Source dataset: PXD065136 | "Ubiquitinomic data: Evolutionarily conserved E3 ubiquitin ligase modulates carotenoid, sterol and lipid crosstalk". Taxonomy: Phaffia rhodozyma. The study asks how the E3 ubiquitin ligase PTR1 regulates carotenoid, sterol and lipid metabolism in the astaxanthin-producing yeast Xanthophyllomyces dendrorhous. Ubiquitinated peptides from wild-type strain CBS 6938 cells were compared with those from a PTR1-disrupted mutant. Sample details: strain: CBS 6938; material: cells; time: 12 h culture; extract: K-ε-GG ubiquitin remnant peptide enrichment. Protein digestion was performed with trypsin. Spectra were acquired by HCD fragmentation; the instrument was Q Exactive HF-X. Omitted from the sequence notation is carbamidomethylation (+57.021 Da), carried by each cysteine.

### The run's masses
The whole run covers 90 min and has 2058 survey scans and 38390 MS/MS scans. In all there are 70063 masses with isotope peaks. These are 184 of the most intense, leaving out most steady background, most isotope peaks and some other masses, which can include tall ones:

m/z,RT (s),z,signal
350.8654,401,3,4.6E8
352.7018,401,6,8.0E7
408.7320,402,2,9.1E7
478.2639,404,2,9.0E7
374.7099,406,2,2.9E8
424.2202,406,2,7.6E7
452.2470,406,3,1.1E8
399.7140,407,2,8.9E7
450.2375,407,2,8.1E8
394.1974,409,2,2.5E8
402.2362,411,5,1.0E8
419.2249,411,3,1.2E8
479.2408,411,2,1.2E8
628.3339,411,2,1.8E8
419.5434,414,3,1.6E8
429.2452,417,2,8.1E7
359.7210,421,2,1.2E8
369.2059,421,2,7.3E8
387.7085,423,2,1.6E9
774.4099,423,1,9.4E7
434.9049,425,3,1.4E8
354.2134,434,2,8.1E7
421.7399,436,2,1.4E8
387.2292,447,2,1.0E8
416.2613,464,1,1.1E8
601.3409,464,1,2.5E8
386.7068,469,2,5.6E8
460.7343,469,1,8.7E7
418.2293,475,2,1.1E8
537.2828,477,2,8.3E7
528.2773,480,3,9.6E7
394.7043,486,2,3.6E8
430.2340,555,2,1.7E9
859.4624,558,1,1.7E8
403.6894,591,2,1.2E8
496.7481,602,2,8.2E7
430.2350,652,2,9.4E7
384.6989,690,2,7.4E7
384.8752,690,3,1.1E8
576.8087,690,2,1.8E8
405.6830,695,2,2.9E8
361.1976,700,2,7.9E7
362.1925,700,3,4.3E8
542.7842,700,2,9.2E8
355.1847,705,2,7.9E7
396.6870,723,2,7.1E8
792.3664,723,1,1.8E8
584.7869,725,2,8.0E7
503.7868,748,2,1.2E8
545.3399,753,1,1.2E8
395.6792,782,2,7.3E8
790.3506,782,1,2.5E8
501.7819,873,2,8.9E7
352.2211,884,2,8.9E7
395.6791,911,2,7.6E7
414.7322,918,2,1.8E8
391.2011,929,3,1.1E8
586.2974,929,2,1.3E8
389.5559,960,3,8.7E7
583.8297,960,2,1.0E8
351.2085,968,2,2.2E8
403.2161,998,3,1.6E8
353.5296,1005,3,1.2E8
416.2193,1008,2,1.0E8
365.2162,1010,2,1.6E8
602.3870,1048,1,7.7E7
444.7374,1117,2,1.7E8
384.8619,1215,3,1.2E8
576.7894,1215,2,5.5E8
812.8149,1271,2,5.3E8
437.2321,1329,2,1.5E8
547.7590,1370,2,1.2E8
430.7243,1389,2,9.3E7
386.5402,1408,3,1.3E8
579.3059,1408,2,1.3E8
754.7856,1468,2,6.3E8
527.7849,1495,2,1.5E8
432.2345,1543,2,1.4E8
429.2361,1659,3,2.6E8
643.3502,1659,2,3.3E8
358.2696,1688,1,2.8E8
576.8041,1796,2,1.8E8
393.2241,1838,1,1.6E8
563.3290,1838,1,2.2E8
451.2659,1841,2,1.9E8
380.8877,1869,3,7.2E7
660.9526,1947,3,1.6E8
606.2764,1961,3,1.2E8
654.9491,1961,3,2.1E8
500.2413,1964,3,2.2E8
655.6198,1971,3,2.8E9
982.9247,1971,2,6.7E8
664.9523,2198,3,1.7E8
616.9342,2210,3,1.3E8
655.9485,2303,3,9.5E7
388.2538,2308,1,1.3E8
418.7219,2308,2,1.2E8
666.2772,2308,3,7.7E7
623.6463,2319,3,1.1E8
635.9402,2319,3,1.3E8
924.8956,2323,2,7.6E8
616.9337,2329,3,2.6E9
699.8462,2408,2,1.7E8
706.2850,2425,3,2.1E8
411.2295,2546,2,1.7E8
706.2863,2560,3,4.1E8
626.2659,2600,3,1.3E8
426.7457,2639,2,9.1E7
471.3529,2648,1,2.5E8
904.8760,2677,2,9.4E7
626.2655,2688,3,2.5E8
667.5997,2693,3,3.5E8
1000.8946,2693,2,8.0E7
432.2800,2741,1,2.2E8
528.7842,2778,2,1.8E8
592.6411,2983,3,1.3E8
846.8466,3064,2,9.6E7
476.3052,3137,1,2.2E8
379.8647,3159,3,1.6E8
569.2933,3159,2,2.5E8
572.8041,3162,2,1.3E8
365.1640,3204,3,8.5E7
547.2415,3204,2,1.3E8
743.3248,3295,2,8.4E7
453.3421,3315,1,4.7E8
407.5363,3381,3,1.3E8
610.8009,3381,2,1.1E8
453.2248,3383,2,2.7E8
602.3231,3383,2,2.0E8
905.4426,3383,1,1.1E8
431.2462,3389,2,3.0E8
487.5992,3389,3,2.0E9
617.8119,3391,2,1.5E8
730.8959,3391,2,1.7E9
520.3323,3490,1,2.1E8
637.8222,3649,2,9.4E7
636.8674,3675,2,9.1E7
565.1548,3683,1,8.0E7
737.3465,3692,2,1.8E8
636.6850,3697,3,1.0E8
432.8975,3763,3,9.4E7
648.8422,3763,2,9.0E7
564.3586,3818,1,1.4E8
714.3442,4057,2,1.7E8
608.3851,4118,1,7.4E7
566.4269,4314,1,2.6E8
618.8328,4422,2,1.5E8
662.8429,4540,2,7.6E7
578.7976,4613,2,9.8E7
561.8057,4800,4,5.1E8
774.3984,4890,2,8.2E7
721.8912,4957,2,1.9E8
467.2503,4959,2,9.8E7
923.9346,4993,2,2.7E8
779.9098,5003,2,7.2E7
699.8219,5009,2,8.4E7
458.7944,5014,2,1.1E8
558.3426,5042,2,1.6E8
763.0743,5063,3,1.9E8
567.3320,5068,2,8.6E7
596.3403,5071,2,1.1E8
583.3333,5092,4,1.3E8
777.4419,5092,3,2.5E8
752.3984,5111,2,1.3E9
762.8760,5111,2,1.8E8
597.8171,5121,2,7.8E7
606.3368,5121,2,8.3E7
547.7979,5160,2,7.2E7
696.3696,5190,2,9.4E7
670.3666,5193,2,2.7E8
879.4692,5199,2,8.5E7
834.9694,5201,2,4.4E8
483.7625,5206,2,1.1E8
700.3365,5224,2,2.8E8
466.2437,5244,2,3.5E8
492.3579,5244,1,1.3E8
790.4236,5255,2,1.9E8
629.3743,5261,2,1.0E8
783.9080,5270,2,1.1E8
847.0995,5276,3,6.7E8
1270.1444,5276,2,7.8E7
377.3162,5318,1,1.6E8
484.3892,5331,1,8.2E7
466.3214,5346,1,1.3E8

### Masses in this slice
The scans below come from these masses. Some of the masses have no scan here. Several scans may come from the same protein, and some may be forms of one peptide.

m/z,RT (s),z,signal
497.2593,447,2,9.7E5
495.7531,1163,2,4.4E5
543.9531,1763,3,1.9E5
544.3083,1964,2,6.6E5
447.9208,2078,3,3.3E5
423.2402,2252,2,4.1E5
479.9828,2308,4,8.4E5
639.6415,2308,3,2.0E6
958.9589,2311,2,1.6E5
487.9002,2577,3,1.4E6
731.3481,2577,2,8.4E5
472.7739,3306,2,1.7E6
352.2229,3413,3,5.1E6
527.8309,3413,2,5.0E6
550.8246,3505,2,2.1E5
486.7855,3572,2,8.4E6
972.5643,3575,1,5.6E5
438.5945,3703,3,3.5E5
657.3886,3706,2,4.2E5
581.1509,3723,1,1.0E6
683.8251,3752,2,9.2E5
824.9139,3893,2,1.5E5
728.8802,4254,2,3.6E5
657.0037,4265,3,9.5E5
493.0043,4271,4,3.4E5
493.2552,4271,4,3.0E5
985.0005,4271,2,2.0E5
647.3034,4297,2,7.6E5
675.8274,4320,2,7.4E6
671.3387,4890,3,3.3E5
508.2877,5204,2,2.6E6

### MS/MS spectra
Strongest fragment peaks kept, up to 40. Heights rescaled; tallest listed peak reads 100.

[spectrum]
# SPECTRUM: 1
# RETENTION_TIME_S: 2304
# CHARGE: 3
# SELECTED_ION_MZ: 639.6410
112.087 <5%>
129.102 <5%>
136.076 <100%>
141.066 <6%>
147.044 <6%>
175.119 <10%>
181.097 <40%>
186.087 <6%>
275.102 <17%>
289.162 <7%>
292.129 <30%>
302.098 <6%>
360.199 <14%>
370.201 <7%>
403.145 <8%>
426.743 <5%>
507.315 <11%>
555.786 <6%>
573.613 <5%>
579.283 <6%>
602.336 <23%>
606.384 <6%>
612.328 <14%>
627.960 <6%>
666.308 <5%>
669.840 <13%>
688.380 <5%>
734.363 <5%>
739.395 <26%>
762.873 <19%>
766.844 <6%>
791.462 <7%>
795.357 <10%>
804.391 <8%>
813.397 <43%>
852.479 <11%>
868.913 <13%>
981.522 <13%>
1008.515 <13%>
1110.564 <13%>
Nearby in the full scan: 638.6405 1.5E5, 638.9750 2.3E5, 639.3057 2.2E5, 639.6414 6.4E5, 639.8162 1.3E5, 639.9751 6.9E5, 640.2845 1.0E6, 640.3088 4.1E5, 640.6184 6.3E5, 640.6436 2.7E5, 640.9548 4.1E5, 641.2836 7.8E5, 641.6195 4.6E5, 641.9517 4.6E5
Sequences that fit:
1. YQTGEDLEELHK(gg)ANR | 99%
Protein: Elongation factor 3 (A0A0F7SH72, Phaffia rhodozyma)
Annotation:
175.12  y1
289.16  y2
360.20  y3
602.34  y4
739.40  y5
370.20  y5²⁺
852.48  y6
426.74  y6²⁺
981.52  y7
1110.56  y8
555.79  y8²⁺
612.33  y9²⁺
669.84  y10²⁺
734.36  y11²⁺
762.87  y12²⁺
813.40  y13²⁺
292.13  b2
804.39  y13-H2O²⁺
868.91  y14-NH3²⁺
275.10  b2-NH3
186.09  AN internal
302.10  GED internal
403.15  TGED internal
112.09  immonium R-NH3
136.08  immonium Y

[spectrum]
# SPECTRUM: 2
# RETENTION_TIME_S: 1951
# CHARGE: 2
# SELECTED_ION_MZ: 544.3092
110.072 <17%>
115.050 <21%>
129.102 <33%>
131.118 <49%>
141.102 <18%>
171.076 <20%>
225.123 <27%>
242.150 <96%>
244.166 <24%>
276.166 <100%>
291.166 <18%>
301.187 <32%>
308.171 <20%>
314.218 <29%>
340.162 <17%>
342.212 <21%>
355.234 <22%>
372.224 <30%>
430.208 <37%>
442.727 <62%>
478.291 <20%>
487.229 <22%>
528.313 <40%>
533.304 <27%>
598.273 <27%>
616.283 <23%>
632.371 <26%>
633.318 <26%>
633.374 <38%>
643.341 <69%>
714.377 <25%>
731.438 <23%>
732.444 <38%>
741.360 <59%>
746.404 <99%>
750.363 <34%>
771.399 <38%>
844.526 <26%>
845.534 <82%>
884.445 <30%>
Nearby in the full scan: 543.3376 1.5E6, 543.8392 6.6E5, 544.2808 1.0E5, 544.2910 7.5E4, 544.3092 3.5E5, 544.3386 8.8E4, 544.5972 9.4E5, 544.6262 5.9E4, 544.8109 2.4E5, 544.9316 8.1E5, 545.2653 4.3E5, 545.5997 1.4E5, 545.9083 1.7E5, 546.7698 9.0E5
Sequences that fit:
1. K(gg)VLELDTR | 90%
Protein: Elongation factor 3 (A0A0F7SH72, Phaffia rhodozyma)
Annotation:
276.17  y2
633.32  y5
746.40  y6
342.21  b2
616.28  y5-NH3
314.22  a2

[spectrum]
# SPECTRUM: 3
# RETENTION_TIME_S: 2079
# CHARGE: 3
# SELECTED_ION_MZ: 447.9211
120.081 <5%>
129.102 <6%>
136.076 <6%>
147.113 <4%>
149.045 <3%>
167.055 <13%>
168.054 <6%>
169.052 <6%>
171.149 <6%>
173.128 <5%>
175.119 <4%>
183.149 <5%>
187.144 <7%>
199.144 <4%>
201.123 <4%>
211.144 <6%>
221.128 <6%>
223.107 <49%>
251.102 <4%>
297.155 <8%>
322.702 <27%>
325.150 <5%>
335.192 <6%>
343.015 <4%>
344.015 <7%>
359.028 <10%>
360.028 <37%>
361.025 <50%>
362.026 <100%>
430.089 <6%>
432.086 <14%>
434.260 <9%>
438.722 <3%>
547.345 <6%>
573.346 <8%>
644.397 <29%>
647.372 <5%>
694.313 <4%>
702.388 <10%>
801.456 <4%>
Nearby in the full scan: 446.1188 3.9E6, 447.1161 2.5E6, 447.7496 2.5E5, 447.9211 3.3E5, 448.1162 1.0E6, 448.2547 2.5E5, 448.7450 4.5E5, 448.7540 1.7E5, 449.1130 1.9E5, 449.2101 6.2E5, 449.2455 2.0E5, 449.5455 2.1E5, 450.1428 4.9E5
Sequences that fit:
1. EGGVVVVEGVK(gg)R | 90%
Protein: Elongation factor 3 (A0A0F7SH72, Phaffia rhodozyma)
Annotation:
175.12  y1
573.35  y4
702.39  y5
801.46  y6
325.15  b4-H2O
Probable second peptide in the scan: SYPLVSTK/2 at m/z 447.75, with y1 147.11, b2 251.10, y3 335.19, y4 434.26, y5 547.35, y6 644.40

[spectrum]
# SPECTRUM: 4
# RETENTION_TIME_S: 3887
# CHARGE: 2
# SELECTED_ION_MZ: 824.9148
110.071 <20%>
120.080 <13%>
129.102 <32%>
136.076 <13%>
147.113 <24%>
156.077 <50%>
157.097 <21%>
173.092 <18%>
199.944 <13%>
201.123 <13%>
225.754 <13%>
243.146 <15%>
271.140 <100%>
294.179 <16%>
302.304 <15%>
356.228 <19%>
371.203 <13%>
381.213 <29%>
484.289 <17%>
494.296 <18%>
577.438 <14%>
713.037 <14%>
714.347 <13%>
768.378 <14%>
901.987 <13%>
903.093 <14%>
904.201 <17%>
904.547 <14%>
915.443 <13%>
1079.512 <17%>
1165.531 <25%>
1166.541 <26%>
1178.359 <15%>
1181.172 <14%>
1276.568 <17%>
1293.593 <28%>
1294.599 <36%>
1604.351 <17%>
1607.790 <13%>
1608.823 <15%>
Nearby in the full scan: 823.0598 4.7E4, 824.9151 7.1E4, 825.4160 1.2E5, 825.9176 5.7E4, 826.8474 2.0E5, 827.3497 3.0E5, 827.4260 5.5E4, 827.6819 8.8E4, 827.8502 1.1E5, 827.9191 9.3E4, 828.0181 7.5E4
Sequences that fit:
1. LK(gg)QSYEYEISFK | 99%
Protein: Elongation factor 3 (A0A0F7SH72, Phaffia rhodozyma)
Annotation:
147.11  y1
294.18  y2
381.21  y3
494.30  y4
915.44  y7
1165.53  y9
1293.59  y10
768.38  y11²⁺
356.23  b2
484.29  b3
129.10  y1-H2O
1276.57  y10-NH3
120.08  immonium F
136.08  immonium Y
1166.54  y9+i
1294.60  y10+i

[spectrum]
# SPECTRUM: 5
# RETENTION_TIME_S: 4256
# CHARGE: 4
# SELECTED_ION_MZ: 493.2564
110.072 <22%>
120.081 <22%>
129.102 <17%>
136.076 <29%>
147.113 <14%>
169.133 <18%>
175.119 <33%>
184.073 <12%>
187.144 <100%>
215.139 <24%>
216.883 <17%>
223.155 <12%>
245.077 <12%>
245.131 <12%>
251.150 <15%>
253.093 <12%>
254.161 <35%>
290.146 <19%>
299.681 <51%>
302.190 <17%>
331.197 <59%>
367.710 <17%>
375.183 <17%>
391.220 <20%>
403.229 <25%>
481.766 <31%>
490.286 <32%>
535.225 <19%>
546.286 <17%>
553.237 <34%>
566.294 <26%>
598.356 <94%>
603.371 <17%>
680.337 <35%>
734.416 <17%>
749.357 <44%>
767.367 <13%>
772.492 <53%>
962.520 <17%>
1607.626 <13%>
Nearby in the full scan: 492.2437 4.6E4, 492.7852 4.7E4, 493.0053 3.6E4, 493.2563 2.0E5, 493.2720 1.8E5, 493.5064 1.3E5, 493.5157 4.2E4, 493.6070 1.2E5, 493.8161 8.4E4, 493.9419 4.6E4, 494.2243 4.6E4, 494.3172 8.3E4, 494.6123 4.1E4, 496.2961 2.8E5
Sequences that fit:
1. RPHVIMLDEPTNYLDR at M+1 | 99%
Protein: Elongation factor 3 (A0A0F7SH72, Phaffia rhodozyma)
Annotation:
175.12  y1
290.15  y2
403.23  y3
566.29  y4
680.34  y5
254.16  b2
391.22  b3
490.29  b4
603.37  b5
302.19  b5²⁺
734.42  b6
367.71  b6²⁺
962.52  b8
481.77  b8²⁺
546.29  b9²⁺
245.08  DE internal
245.13  IM internal
110.07  immonium H
136.08  immonium Y

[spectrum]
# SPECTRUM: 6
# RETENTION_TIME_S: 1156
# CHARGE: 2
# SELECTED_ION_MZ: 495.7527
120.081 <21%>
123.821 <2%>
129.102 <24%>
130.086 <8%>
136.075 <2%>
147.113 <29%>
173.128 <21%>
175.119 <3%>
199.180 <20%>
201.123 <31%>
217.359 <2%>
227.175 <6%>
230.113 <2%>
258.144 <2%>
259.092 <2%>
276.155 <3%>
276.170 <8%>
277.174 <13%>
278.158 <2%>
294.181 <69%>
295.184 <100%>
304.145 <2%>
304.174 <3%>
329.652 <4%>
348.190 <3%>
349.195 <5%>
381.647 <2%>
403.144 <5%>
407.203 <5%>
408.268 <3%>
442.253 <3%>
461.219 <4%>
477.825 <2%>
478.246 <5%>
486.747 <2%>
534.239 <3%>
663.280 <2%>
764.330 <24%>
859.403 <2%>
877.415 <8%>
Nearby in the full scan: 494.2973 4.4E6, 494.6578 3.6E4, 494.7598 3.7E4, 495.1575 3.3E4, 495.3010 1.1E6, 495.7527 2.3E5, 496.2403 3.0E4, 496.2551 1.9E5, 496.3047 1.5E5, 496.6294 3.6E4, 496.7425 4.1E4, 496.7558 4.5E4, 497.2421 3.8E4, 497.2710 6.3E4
Sequences that fit:
1. ILTEEEEK | 99%
Protein: Elongation factor 3 (A0A0F7SH72, Phaffia rhodozyma)
Annotation:
147.11  y1
276.16  y2
534.24  y4
663.28  y5
764.33  y6
877.42  y7
227.18  b2
129.10  y1-H2O
130.09  y1-NH3
258.14  y2-H2O
859.40  y7-H2O
199.18  a2
486.75  precursor-H2O²⁺

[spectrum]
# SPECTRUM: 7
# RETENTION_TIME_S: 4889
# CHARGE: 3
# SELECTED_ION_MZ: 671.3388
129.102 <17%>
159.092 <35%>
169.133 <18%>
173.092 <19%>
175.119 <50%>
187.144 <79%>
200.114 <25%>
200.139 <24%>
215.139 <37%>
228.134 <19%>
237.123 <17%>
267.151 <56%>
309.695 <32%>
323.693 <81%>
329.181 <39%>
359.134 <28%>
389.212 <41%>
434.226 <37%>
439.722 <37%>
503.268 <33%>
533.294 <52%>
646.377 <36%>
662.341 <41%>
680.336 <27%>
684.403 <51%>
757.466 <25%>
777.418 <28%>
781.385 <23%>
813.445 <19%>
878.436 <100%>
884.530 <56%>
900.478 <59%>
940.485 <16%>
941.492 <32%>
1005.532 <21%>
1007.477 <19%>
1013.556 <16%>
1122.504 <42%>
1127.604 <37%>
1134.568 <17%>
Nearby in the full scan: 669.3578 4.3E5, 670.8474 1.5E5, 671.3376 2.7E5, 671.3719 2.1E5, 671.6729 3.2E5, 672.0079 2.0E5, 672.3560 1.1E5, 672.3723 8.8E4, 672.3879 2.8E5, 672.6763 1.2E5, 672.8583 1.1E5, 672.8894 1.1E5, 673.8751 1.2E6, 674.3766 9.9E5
Sequences that fit:
1. (carb)-RPHVIMLDEPTNYLDR | 90%
Protein: Elongation factor 3 (A0A0F7SH72, Phaffia rhodozyma)
Annotation:
175.12  y1
680.34  y5
781.39  y6
878.44  y7
439.72  y7²⁺
1007.48  y8
1122.50  y9
200.11  b1
434.23  b3
533.29  b4
267.15  b4²⁺
646.38  b5
323.69  b5²⁺
777.42  b6
389.21  b6²⁺
1005.53  b8
503.27  b8²⁺
1134.57  b9

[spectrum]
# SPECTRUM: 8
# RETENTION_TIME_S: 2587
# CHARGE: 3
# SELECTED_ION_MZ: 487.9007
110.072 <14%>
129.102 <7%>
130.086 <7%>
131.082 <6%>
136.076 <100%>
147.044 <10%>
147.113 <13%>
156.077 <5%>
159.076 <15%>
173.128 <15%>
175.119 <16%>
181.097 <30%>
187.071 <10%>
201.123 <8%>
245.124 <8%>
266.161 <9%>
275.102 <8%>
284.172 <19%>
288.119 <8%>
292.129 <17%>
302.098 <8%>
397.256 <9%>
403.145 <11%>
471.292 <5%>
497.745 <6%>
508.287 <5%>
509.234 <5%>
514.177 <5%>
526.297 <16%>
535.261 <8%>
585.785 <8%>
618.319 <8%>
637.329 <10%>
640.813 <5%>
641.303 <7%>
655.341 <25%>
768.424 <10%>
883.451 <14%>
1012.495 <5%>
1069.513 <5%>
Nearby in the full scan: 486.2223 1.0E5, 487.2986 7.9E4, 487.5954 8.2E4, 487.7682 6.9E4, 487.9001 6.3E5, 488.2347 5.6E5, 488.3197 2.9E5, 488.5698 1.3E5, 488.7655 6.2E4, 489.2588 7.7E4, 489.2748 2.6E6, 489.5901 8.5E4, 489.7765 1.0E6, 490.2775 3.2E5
Compared with scan 1, this peptide measures about 455.22 Da lighter. Shared peaks include that scan's b2. Shifted by that mass: that scan's y4 to 147.11 (y1 here), y5 to 284.17 (y2 here), y6 to 397.26 (y3 here), y7 to 526.30 (y4 here), y8 to 655.34 (y5 here).
Sequences that fit:
1. YQTGEDLEELHK | 99%
Protein: Elongation factor 3 (A0A0F7SH72, Phaffia rhodozyma)
Annotation:
147.11  y1
284.17  y2
397.26  y3
526.30  y4
655.34  y5
768.42  y6
883.45  y7
1012.50  y8
1069.51  y9
535.26  y9²⁺
585.79  y10²⁺
292.13  b2
129.10  y1-H2O
130.09  y1-NH3
266.16  y2-H2O
508.29  y4-H2O
637.33  y5-H2O
497.75  y8-H2O²⁺
640.81  y11-H2O²⁺
641.30  y11-NH3²⁺
275.10  b2-NH3
131.08  TG-CO internal
159.08  TG internal
187.07  GE internal
288.12  TGE internal
302.10  GED internal
403.15  TGED internal
509.23  EELH internal
110.07  immonium H
136.08  immonium Y

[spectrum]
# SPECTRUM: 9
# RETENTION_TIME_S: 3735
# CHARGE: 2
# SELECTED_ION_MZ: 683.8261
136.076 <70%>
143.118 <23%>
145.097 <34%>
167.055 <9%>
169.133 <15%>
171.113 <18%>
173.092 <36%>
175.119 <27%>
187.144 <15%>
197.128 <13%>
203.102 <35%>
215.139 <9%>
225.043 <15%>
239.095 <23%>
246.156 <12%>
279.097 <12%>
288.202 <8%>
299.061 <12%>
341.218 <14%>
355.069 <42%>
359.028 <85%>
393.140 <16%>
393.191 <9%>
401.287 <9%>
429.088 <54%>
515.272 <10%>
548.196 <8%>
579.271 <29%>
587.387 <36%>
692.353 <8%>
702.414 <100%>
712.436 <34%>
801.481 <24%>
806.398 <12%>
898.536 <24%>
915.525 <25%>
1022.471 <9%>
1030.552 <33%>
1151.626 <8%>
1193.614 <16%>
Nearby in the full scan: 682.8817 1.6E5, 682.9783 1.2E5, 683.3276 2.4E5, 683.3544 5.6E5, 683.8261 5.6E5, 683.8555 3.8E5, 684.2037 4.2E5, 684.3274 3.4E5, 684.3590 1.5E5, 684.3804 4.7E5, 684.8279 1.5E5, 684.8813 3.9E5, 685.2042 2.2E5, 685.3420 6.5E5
Sequences that fit:
1. GLSSSENIWM(ox)AR | 90%
Protein: Elongation factor 3 (A0A0F7SH72, Phaffia rhodozyma)
Annotation:
175.12  y1
246.16  y2
393.19  y3
579.27  y4
692.35  y5
806.40  y6
1022.47  y8
171.11  b2
515.27  y4-CH4SO
143.12  a2

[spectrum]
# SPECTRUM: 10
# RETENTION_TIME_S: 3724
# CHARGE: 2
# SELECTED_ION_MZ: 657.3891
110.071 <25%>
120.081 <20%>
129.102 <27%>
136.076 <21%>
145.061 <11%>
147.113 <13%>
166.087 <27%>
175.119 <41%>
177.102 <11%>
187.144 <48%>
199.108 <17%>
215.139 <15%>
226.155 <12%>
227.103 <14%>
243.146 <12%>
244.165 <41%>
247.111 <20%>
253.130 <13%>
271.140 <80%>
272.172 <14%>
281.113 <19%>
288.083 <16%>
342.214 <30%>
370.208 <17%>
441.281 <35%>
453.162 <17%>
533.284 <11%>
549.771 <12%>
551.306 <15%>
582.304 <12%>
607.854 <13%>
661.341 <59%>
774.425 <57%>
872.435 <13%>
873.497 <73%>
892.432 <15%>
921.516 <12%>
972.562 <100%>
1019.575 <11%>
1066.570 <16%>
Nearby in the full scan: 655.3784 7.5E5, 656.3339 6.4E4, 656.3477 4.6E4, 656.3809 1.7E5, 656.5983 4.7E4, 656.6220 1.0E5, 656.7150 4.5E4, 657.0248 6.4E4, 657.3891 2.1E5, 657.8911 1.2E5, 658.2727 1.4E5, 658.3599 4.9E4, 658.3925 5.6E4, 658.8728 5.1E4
Sequences that fit:
1. VK(gg)VVLGAATWR | 99%
Protein: Elongation factor 3 (A0A0F7SH72, Phaffia rhodozyma)
Annotation:
175.12  y1
533.28  y4
661.34  y6
774.43  y7
873.50  y8
972.56  y9
607.85  y10²⁺
342.21  b2
441.28  b3

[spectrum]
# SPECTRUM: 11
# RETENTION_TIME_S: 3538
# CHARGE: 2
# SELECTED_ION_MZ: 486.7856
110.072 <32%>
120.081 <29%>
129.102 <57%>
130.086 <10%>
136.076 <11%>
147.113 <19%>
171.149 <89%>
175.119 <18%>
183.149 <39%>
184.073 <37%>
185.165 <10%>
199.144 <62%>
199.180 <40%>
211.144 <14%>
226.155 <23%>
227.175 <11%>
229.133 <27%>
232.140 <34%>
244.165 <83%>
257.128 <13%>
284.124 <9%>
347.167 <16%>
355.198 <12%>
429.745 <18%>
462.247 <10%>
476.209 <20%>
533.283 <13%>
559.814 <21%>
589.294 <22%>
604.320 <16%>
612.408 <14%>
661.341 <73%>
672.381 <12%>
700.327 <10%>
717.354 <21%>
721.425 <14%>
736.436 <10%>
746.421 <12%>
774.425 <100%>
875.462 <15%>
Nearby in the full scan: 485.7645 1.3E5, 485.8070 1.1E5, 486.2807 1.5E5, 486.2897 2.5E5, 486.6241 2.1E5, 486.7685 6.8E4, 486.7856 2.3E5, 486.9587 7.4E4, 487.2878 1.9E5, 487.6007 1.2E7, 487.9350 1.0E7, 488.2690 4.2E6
Relative to scan 10, this peptide measures about 341.21 Da lighter. The peaks in common include scan 10's y1, y4, y6 and y7.
Sequences that fit:
1. VVLGAATWR | 99%
Protein: Elongation factor 3 (A0A0F7SH72, Phaffia rhodozyma)
Annotation:
175.12  y1
462.25  y3
533.28  y4
604.32  y5
661.34  y6
774.43  y7
199.14  b2
171.15  a2

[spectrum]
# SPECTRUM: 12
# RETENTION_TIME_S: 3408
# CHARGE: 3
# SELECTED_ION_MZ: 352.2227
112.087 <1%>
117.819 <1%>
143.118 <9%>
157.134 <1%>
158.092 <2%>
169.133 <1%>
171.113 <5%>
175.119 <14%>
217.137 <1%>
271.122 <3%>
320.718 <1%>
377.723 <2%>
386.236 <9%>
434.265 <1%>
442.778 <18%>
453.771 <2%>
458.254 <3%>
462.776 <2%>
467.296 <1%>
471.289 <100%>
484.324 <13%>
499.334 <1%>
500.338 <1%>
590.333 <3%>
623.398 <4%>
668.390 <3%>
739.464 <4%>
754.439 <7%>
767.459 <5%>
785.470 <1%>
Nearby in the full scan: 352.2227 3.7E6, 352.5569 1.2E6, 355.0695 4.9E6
Sequences that fit:
1. LGLMRPLVR | 99%
Protein: Elongation factor 3 (A0A0F7SH72, Phaffia rhodozyma)
Annotation:
175.12  y1
484.32  y4
320.72  y5²⁺
386.24  y6²⁺
442.78  y7²⁺
471.29  y8²⁺
171.11  b2
668.39  b6
158.09  y1-NH3
467.30  y4-NH3
623.40  y5-NH3
754.44  y6-NH3
377.72  y6-NH3²⁺
434.27  y7-NH3²⁺
462.78  y8-NH3²⁺
143.12  a2
458.25  GLMR internal
112.09  immonium R-NH3

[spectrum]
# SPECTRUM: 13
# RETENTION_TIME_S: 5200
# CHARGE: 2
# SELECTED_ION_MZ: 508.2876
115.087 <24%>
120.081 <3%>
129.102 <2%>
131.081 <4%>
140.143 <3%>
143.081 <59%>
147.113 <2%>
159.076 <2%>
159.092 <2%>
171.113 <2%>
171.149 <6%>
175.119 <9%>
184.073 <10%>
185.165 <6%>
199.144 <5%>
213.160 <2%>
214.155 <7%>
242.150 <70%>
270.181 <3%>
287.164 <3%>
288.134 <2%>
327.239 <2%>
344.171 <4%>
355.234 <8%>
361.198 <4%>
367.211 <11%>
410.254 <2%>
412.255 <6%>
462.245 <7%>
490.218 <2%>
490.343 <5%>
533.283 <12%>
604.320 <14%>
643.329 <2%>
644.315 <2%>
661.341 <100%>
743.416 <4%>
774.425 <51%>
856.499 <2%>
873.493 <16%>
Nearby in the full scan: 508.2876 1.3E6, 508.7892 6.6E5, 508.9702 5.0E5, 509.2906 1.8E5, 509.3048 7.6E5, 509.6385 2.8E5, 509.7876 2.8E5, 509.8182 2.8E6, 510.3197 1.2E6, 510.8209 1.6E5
Relative to scan 11, the neutral mass is about 43.00 Da heavier. Recurring here: scan 11's y1, y3, y4, y5, y6 and y7. Moved by the same mass: that scan's b2 to 242.15.
Sequences that fit:
1. (carb)-VVLGAATWR | 90%
Protein: Elongation factor 3 (A0A0F7SH72, Phaffia rhodozyma)
Annotation:
175.12  y1
361.20  y2
462.25  y3
533.28  y4
604.32  y5
661.34  y6
774.43  y7
873.49  y8
143.08  b1
242.15  b2
355.23  b3
412.26  b4
344.17  y2-NH3
643.33  y6-H2O
644.32  y6-NH3
115.09  a1
214.16  a2
327.24  a3
171.11  LG internal
185.17  VL-CO internal
213.16  VL internal
270.18  VLG internal
288.13  TW internal
159.09  immonium W

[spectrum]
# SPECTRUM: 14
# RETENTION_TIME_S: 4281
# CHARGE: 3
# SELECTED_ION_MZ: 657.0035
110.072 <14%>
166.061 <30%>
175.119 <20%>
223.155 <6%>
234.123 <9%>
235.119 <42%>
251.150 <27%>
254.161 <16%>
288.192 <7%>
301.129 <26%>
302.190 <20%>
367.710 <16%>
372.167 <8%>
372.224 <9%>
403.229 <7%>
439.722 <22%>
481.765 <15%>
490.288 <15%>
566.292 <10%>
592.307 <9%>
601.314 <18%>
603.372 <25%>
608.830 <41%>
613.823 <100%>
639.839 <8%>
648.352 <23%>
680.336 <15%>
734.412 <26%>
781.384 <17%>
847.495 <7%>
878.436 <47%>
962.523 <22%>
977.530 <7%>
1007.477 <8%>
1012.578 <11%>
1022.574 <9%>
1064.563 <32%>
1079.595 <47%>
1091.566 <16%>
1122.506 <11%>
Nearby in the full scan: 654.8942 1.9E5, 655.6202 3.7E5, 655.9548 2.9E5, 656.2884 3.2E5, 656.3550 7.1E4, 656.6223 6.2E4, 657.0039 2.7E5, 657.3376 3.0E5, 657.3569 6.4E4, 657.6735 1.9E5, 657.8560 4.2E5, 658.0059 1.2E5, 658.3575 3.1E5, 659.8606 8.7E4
Relative to scan 7, the neutral mass is about 43.01 Da lighter. Shared peaks include scan 7's y1, y5, y6, y7, y7²⁺, y8 and y9. Moved by the same mass, divided by the ion's charge: that scan's b4 to 490.29, b5 to 603.37, b5²⁺ to 302.19, b6 to 734.41, b6²⁺ to 367.71.
Sequences that fit:
1. RPHVIMLDEPTNYLDR | 99%
Protein: Elongation factor 3 (A0A0F7SH72, Phaffia rhodozyma)
Annotation:
175.12  y1
403.23  y3
566.29  y4
680.34  y5
781.38  y6
878.44  y7
439.72  y7²⁺
1007.48  y8
1122.51  y9
254.16  b2
490.29  b4
603.37  b5
302.19  b5²⁺
734.41  b6
367.71  b6²⁺
847.50  b7
962.52  b8
481.77  b8²⁺
1091.57  b9
235.12  PH internal
110.07  immonium H

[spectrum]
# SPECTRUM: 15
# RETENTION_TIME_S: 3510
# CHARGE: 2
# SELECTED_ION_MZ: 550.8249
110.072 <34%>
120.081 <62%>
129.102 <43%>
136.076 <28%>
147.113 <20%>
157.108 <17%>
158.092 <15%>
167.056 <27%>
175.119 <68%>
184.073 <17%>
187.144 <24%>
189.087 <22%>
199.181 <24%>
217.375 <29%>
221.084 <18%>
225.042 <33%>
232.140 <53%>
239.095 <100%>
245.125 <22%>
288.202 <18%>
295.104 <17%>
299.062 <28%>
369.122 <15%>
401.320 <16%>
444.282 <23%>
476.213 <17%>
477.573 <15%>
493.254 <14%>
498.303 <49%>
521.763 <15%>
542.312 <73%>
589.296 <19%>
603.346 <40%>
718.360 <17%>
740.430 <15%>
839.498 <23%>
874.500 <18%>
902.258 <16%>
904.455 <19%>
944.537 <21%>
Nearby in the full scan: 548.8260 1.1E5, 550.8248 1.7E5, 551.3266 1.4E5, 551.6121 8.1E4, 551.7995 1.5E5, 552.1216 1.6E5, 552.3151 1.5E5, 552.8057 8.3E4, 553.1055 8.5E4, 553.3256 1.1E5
Sequences that fit:
1. RLIDELVSR | 99%
Protein: Elongation factor 3 (A0A0F7SH72, Phaffia rhodozyma)
Annotation:
175.12  y1
603.35  y5
944.54  y8
498.30  b4
740.43  b6
839.50  b7
157.11  y1-H2O
158.09  y1-NH3
245.13  y2-NH3
542.31  precursor-NH3²⁺

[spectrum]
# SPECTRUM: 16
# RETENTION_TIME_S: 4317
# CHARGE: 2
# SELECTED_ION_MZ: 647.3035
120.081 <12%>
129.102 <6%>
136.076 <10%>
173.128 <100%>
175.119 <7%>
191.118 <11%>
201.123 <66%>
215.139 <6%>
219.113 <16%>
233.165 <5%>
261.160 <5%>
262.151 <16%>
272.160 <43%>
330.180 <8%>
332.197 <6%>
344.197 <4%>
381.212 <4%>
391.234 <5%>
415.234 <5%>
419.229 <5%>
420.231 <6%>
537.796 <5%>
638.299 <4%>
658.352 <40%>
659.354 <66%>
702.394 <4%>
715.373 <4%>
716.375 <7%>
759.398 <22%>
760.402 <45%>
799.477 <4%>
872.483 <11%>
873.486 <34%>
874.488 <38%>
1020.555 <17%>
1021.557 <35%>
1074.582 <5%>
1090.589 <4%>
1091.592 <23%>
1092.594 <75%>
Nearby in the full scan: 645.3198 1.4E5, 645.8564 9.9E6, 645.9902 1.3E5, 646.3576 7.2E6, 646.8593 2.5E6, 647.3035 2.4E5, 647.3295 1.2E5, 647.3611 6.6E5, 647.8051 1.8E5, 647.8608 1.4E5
Sequences that fit:
1. QSYEYEISFK | 60%
Protein: Elongation factor 3 (A0A0F7SH72, Phaffia rhodozyma), if the peptide is right
Annotation:
381.21  y3
129.10  y1-H2O
638.30  precursor-H2O²⁺
120.08  immonium F
136.08  immonium Y
Probable second peptide in the scan: TVAFLTPAVESR/2 at m/z 645.86, with y1 175.12, b2 201.12, y2 262.15, b3 272.16, b4 419.23, y6 658.35, y7 759.40, y8 872.48, y10 1090.59

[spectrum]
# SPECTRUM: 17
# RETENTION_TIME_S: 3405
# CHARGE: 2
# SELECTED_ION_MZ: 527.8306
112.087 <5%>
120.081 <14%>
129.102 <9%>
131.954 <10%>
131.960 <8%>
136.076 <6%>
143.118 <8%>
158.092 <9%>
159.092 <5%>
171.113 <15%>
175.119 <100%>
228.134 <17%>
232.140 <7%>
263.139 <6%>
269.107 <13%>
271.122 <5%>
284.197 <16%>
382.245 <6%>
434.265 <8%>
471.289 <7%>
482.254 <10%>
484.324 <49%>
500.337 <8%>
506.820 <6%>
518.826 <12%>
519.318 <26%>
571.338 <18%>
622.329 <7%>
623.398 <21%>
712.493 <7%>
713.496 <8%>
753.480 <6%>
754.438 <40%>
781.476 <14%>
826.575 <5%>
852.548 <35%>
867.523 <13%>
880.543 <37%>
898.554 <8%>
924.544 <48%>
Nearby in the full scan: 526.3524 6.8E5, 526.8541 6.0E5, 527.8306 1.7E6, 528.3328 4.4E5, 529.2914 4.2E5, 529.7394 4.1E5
Same neutral mass as scan 12, in a different charge state and at about the same time. Shared peaks include scan 12's b2, y1, y4 and y8²⁺.
Sequences that fit:
1. LGLMRPLVR | 99%
Protein: Elongation factor 3 (A0A0F7SH72, Phaffia rhodozyma)
Annotation:
175.12  y1
484.32  y4
471.29  y8²⁺
171.11  b2
284.20  b3
571.34  b5
781.48  b7
880.54  b8
158.09  y1-NH3
623.40  y5-NH3
754.44  y6-NH3
867.52  y7-NH3
434.27  y7-NH3²⁺
924.54  y8-NH3
143.12  a2
753.48  a7
852.55  a8
518.83  precursor-H2O²⁺
519.32  precursor-NH3²⁺
112.09  immonium R-NH3

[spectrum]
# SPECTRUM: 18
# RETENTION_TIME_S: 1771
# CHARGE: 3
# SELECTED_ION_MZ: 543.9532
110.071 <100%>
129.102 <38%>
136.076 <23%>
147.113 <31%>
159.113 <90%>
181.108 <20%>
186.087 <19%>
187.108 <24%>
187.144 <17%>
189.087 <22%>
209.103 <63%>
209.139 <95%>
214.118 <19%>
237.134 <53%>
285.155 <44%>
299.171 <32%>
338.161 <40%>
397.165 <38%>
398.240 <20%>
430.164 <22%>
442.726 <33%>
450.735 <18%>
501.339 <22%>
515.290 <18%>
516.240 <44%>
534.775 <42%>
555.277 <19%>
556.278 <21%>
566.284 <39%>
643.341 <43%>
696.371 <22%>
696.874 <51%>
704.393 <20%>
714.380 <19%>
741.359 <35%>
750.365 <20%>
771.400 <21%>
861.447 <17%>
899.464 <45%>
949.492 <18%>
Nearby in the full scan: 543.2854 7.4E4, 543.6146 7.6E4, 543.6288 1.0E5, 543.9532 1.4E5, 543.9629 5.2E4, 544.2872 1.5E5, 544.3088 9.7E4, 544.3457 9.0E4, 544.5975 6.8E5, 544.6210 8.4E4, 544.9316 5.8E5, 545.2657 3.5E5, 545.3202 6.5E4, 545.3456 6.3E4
Sequences that fit:
1. VGQITPSDQSDLK(gg)K | 90%
Protein: Uncharacterized protein (A0A0F7SI74, Phaffia rhodozyma)
Annotation:
147.11  y1
704.39  y5
566.28  y9²⁺
285.16  b3
398.24  b4
129.10  a2

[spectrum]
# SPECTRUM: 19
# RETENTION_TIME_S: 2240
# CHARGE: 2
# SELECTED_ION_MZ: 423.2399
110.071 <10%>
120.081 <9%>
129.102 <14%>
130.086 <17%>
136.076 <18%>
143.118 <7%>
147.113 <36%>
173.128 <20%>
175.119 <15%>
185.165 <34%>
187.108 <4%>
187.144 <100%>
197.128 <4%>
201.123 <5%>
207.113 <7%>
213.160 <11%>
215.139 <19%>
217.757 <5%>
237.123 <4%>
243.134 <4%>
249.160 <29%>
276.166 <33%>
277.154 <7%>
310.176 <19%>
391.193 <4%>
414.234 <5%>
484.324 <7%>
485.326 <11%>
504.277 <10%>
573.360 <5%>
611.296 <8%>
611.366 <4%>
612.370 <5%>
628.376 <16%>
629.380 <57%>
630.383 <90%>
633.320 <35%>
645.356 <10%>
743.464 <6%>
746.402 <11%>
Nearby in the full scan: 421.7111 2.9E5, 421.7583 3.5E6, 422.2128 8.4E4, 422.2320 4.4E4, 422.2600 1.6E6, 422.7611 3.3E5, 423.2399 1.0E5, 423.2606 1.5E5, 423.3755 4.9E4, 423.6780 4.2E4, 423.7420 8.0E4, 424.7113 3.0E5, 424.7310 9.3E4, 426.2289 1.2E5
Relative to scan 2, this peptide measures about 242.14 Da lighter. The peaks in common include that scan's y2, y5 and y6.
Sequences that fit:
1. VLELDTR | 99%
Protein: Elongation factor 3 (A0A0F7SH72, Phaffia rhodozyma)
Annotation:
175.12  y1
276.17  y2
391.19  y3
504.28  y4
633.32  y5
746.40  y6
213.16  b2
185.17  a2
414.23  precursor-H2O²⁺

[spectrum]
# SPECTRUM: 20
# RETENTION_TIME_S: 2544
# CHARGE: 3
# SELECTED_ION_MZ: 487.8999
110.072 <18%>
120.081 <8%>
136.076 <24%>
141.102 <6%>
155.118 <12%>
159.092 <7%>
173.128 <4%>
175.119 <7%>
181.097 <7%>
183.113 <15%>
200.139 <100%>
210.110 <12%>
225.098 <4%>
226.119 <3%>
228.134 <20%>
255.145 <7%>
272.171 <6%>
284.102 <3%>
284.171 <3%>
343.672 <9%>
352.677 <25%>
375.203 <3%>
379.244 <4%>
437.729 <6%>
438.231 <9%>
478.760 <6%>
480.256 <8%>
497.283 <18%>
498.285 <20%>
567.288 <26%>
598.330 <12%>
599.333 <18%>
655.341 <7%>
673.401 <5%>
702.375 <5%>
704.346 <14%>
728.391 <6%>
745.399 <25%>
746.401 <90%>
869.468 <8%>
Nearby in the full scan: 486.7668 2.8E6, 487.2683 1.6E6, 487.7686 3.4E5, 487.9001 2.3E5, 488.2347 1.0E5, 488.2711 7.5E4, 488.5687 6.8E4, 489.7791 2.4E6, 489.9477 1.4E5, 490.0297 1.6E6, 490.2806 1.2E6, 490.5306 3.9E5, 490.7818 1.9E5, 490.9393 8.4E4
Sequences that fit:
1. YQTGEDLEELHK | 60%
Protein: Elongation factor 3 (A0A0F7SH72, Phaffia rhodozyma), if the peptide is right
Annotation:
284.17  y2
655.34  y5
379.24  y3-H2O
110.07  immonium H
136.08  immonium Y
Probable second peptide in the scan: NIFTPQPR/2 at m/z 486.77, with y1 175.12, b2 228.13, y2 272.17, b3 375.20, y4 497.28, y5 598.33, y6 745.40

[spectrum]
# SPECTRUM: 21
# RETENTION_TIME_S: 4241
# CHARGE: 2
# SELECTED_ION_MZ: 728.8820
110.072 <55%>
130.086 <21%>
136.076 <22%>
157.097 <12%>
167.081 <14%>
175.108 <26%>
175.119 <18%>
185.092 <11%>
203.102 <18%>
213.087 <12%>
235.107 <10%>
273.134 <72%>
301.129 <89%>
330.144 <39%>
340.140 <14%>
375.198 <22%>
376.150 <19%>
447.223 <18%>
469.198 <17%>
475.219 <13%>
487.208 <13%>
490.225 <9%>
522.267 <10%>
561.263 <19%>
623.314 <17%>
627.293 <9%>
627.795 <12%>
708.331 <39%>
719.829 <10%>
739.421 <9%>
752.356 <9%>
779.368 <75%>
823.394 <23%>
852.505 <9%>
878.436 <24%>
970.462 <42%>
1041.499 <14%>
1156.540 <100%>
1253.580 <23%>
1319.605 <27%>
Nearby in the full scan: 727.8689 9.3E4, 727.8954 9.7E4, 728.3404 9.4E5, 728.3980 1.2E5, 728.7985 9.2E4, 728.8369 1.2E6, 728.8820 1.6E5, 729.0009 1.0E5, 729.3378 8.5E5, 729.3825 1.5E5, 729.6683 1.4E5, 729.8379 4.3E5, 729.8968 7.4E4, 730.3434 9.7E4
Sequences that fit:
1. DFEGGVLVITHNR | 90%
Protein: Elongation factor 3 (A0A0F7SH72, Phaffia rhodozyma)
Annotation:
175.12  y1
739.42  y6
852.51  y7
623.31  y5-NH3
235.11  a2
110.07  immonium H
Probable second peptide in the scan: HYWFAETPYSR/2 at m/z 728.84, with b2 301.13, b3 487.21, y4 522.27, y6 752.36, y7 823.39, y8 970.46, y9 1156.54, y10 1319.61

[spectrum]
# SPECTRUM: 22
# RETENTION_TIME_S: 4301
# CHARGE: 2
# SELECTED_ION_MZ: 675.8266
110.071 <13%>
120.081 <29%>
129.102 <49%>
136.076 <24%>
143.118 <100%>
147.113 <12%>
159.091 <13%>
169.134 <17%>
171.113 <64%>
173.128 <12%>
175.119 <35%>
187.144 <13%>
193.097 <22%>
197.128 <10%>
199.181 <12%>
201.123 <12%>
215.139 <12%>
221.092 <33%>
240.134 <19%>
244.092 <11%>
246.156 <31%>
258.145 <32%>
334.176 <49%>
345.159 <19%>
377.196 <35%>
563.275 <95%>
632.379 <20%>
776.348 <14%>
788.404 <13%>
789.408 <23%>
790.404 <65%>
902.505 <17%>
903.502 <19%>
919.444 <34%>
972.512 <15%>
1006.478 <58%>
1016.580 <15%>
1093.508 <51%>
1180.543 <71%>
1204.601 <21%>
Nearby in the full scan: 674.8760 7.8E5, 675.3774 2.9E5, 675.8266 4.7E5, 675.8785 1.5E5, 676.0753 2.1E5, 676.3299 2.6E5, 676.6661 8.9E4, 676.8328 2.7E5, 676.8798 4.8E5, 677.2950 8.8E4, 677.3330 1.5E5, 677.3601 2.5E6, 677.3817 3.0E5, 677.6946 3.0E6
Compared with scan 9, this peptide measures about 16.00 Da lighter. The peaks in common include scan 9's b2, y1 and y2. Moved by the same mass: that scan's y3 to 377.20, y4 to 563.28, y6 to 790.40, y8 to 1006.48.
Sequences that fit:
1. GLSSSENIWMAR | 99%
Protein: Elongation factor 3 (A0A0F7SH72, Phaffia rhodozyma)
Annotation:
175.12  y1
246.16  y2
377.20  y3
563.28  y4
790.40  y6
919.44  y7
1006.48  y8
1093.51  y9
1180.54  y10
171.11  b2
258.15  b3
240.13  b3-H2O
143.12  a2
173.13  LS-CO internal
201.12  LS internal
244.09  EN internal
159.09  immonium W

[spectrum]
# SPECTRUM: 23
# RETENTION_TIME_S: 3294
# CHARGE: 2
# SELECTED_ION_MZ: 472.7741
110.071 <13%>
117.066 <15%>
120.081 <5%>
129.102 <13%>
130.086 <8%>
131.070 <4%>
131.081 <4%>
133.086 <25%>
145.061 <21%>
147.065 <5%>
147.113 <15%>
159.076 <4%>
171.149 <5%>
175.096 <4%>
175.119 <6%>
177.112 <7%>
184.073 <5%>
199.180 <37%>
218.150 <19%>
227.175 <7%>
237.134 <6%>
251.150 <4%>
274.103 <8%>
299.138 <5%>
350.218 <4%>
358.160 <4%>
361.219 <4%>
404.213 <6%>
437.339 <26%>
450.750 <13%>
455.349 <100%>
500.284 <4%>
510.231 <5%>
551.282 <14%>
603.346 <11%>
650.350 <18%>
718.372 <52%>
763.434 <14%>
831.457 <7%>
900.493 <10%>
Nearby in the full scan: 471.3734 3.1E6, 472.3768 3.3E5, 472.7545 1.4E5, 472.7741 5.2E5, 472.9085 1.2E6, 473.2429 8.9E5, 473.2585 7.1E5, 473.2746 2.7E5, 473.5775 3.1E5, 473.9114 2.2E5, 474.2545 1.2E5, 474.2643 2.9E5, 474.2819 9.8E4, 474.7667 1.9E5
Sequences that fit:
1. LIDELVSR | 99%
Protein: Elongation factor 3 (A0A0F7SH72, Phaffia rhodozyma)
Annotation:
175.12  y1
361.22  y3
603.35  y5
718.37  y6
831.46  y7
227.18  b2
199.18  a2
358.16  IDE internal
Probable second peptide in the scan: SGSADVHIVFGEAK/3 at m/z 472.91, with b2 145.06, y1 147.11, y2 218.15, y4 404.21, y5 551.28, y6 650.35, y7 763.43, y8 900.49

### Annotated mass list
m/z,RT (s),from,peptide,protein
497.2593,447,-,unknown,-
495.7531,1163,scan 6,ILTEEEEK,Elongation factor 3 (A0A0F7SH72)
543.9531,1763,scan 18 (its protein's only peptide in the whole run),VGQITPSDQSDLK(gg)K,Uncharacterized protein (A0A0F7SI74) (rests on one peptide)
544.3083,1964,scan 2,K(gg)VLELDTR,Elongation factor 3 (A0A0F7SH72)
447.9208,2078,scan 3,EGGVVVVEGVK(gg)R,Elongation factor 3 (A0A0F7SH72)
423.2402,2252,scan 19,VLELDTR,Elongation factor 3 (A0A0F7SH72)
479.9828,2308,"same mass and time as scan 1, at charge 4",YQTGEDLEELHK(gg)ANR,Elongation factor 3 (A0A0F7SH72)
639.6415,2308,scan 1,YQTGEDLEELHK(gg)ANR,Elongation factor 3 (A0A0F7SH72)
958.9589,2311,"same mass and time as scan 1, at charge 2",YQTGEDLEELHK(gg)ANR,Elongation factor 3 (A0A0F7SH72)
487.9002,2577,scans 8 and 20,YQTGEDLEELHK,Elongation factor 3 (A0A0F7SH72)
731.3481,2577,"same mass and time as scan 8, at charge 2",YQTGEDLEELHK,Elongation factor 3 (A0A0F7SH72)
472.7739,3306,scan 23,LIDELVSR,Elongation factor 3 (A0A0F7SH72)
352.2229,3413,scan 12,LGLMRPLVR,Elongation factor 3 (A0A0F7SH72)
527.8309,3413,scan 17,LGLMRPLVR,Elongation factor 3 (A0A0F7SH72)
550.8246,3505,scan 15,RLIDELVSR,Elongation factor 3 (A0A0F7SH72)
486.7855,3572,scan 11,VVLGAATWR,Elongation factor 3 (A0A0F7SH72)
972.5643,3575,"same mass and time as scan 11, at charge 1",VVLGAATWR,Elongation factor 3 (A0A0F7SH72)
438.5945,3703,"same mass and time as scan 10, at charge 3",VK(gg)VVLGAATWR,Elongation factor 3 (A0A0F7SH72)
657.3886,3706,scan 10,VK(gg)VVLGAATWR,Elongation factor 3 (A0A0F7SH72)
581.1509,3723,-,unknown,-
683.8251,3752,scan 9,GLSSSENIWM(ox)AR,Elongation factor 3 (A0A0F7SH72)
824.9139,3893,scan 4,LK(gg)QSYEYEISFK,Elongation factor 3 (A0A0F7SH72)
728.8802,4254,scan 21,DFEGGVLVITHNR,Elongation factor 3 (A0A0F7SH72)
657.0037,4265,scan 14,RPHVIMLDEPTNYLDR,Elongation factor 3 (A0A0F7SH72)
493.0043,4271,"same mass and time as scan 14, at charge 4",RPHVIMLDEPTNYLDR,Elongation factor 3 (A0A0F7SH72)
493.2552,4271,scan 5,RPHVIMLDEPTNYLDR at M+1,Elongation factor 3 (A0A0F7SH72)
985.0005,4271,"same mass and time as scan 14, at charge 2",RPHVIMLDEPTNYLDR,Elongation factor 3 (A0A0F7SH72)
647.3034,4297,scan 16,QSYEYEISFK (uncertain),"Elongation factor 3 (A0A0F7SH72), if the peptide is right"
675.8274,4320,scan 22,GLSSSENIWMAR,Elongation factor 3 (A0A0F7SH72)
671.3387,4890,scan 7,(carb)-RPHVIMLDEPTNYLDR,Elongation factor 3 (A0A0F7SH72)
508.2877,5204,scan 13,(carb)-VVLGAATWR,Elongation factor 3 (A0A0F7SH72)

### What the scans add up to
- Scans 1, 2, 3, 4, 5, 6, 7, 8, 9, 10, 11, 12, 13, 14, 15, 17, 19, 21, 22 and 23: 15 peptides of Elongation factor 3 (A0A0F7SH72, Phaffia rhodozyma). These scans cover residues 766-788, 792-811, 814-837, 848-855, 860-868, 899-925 and 937-949 of its 1040 residues. Scans 16 and 20 may belong here too.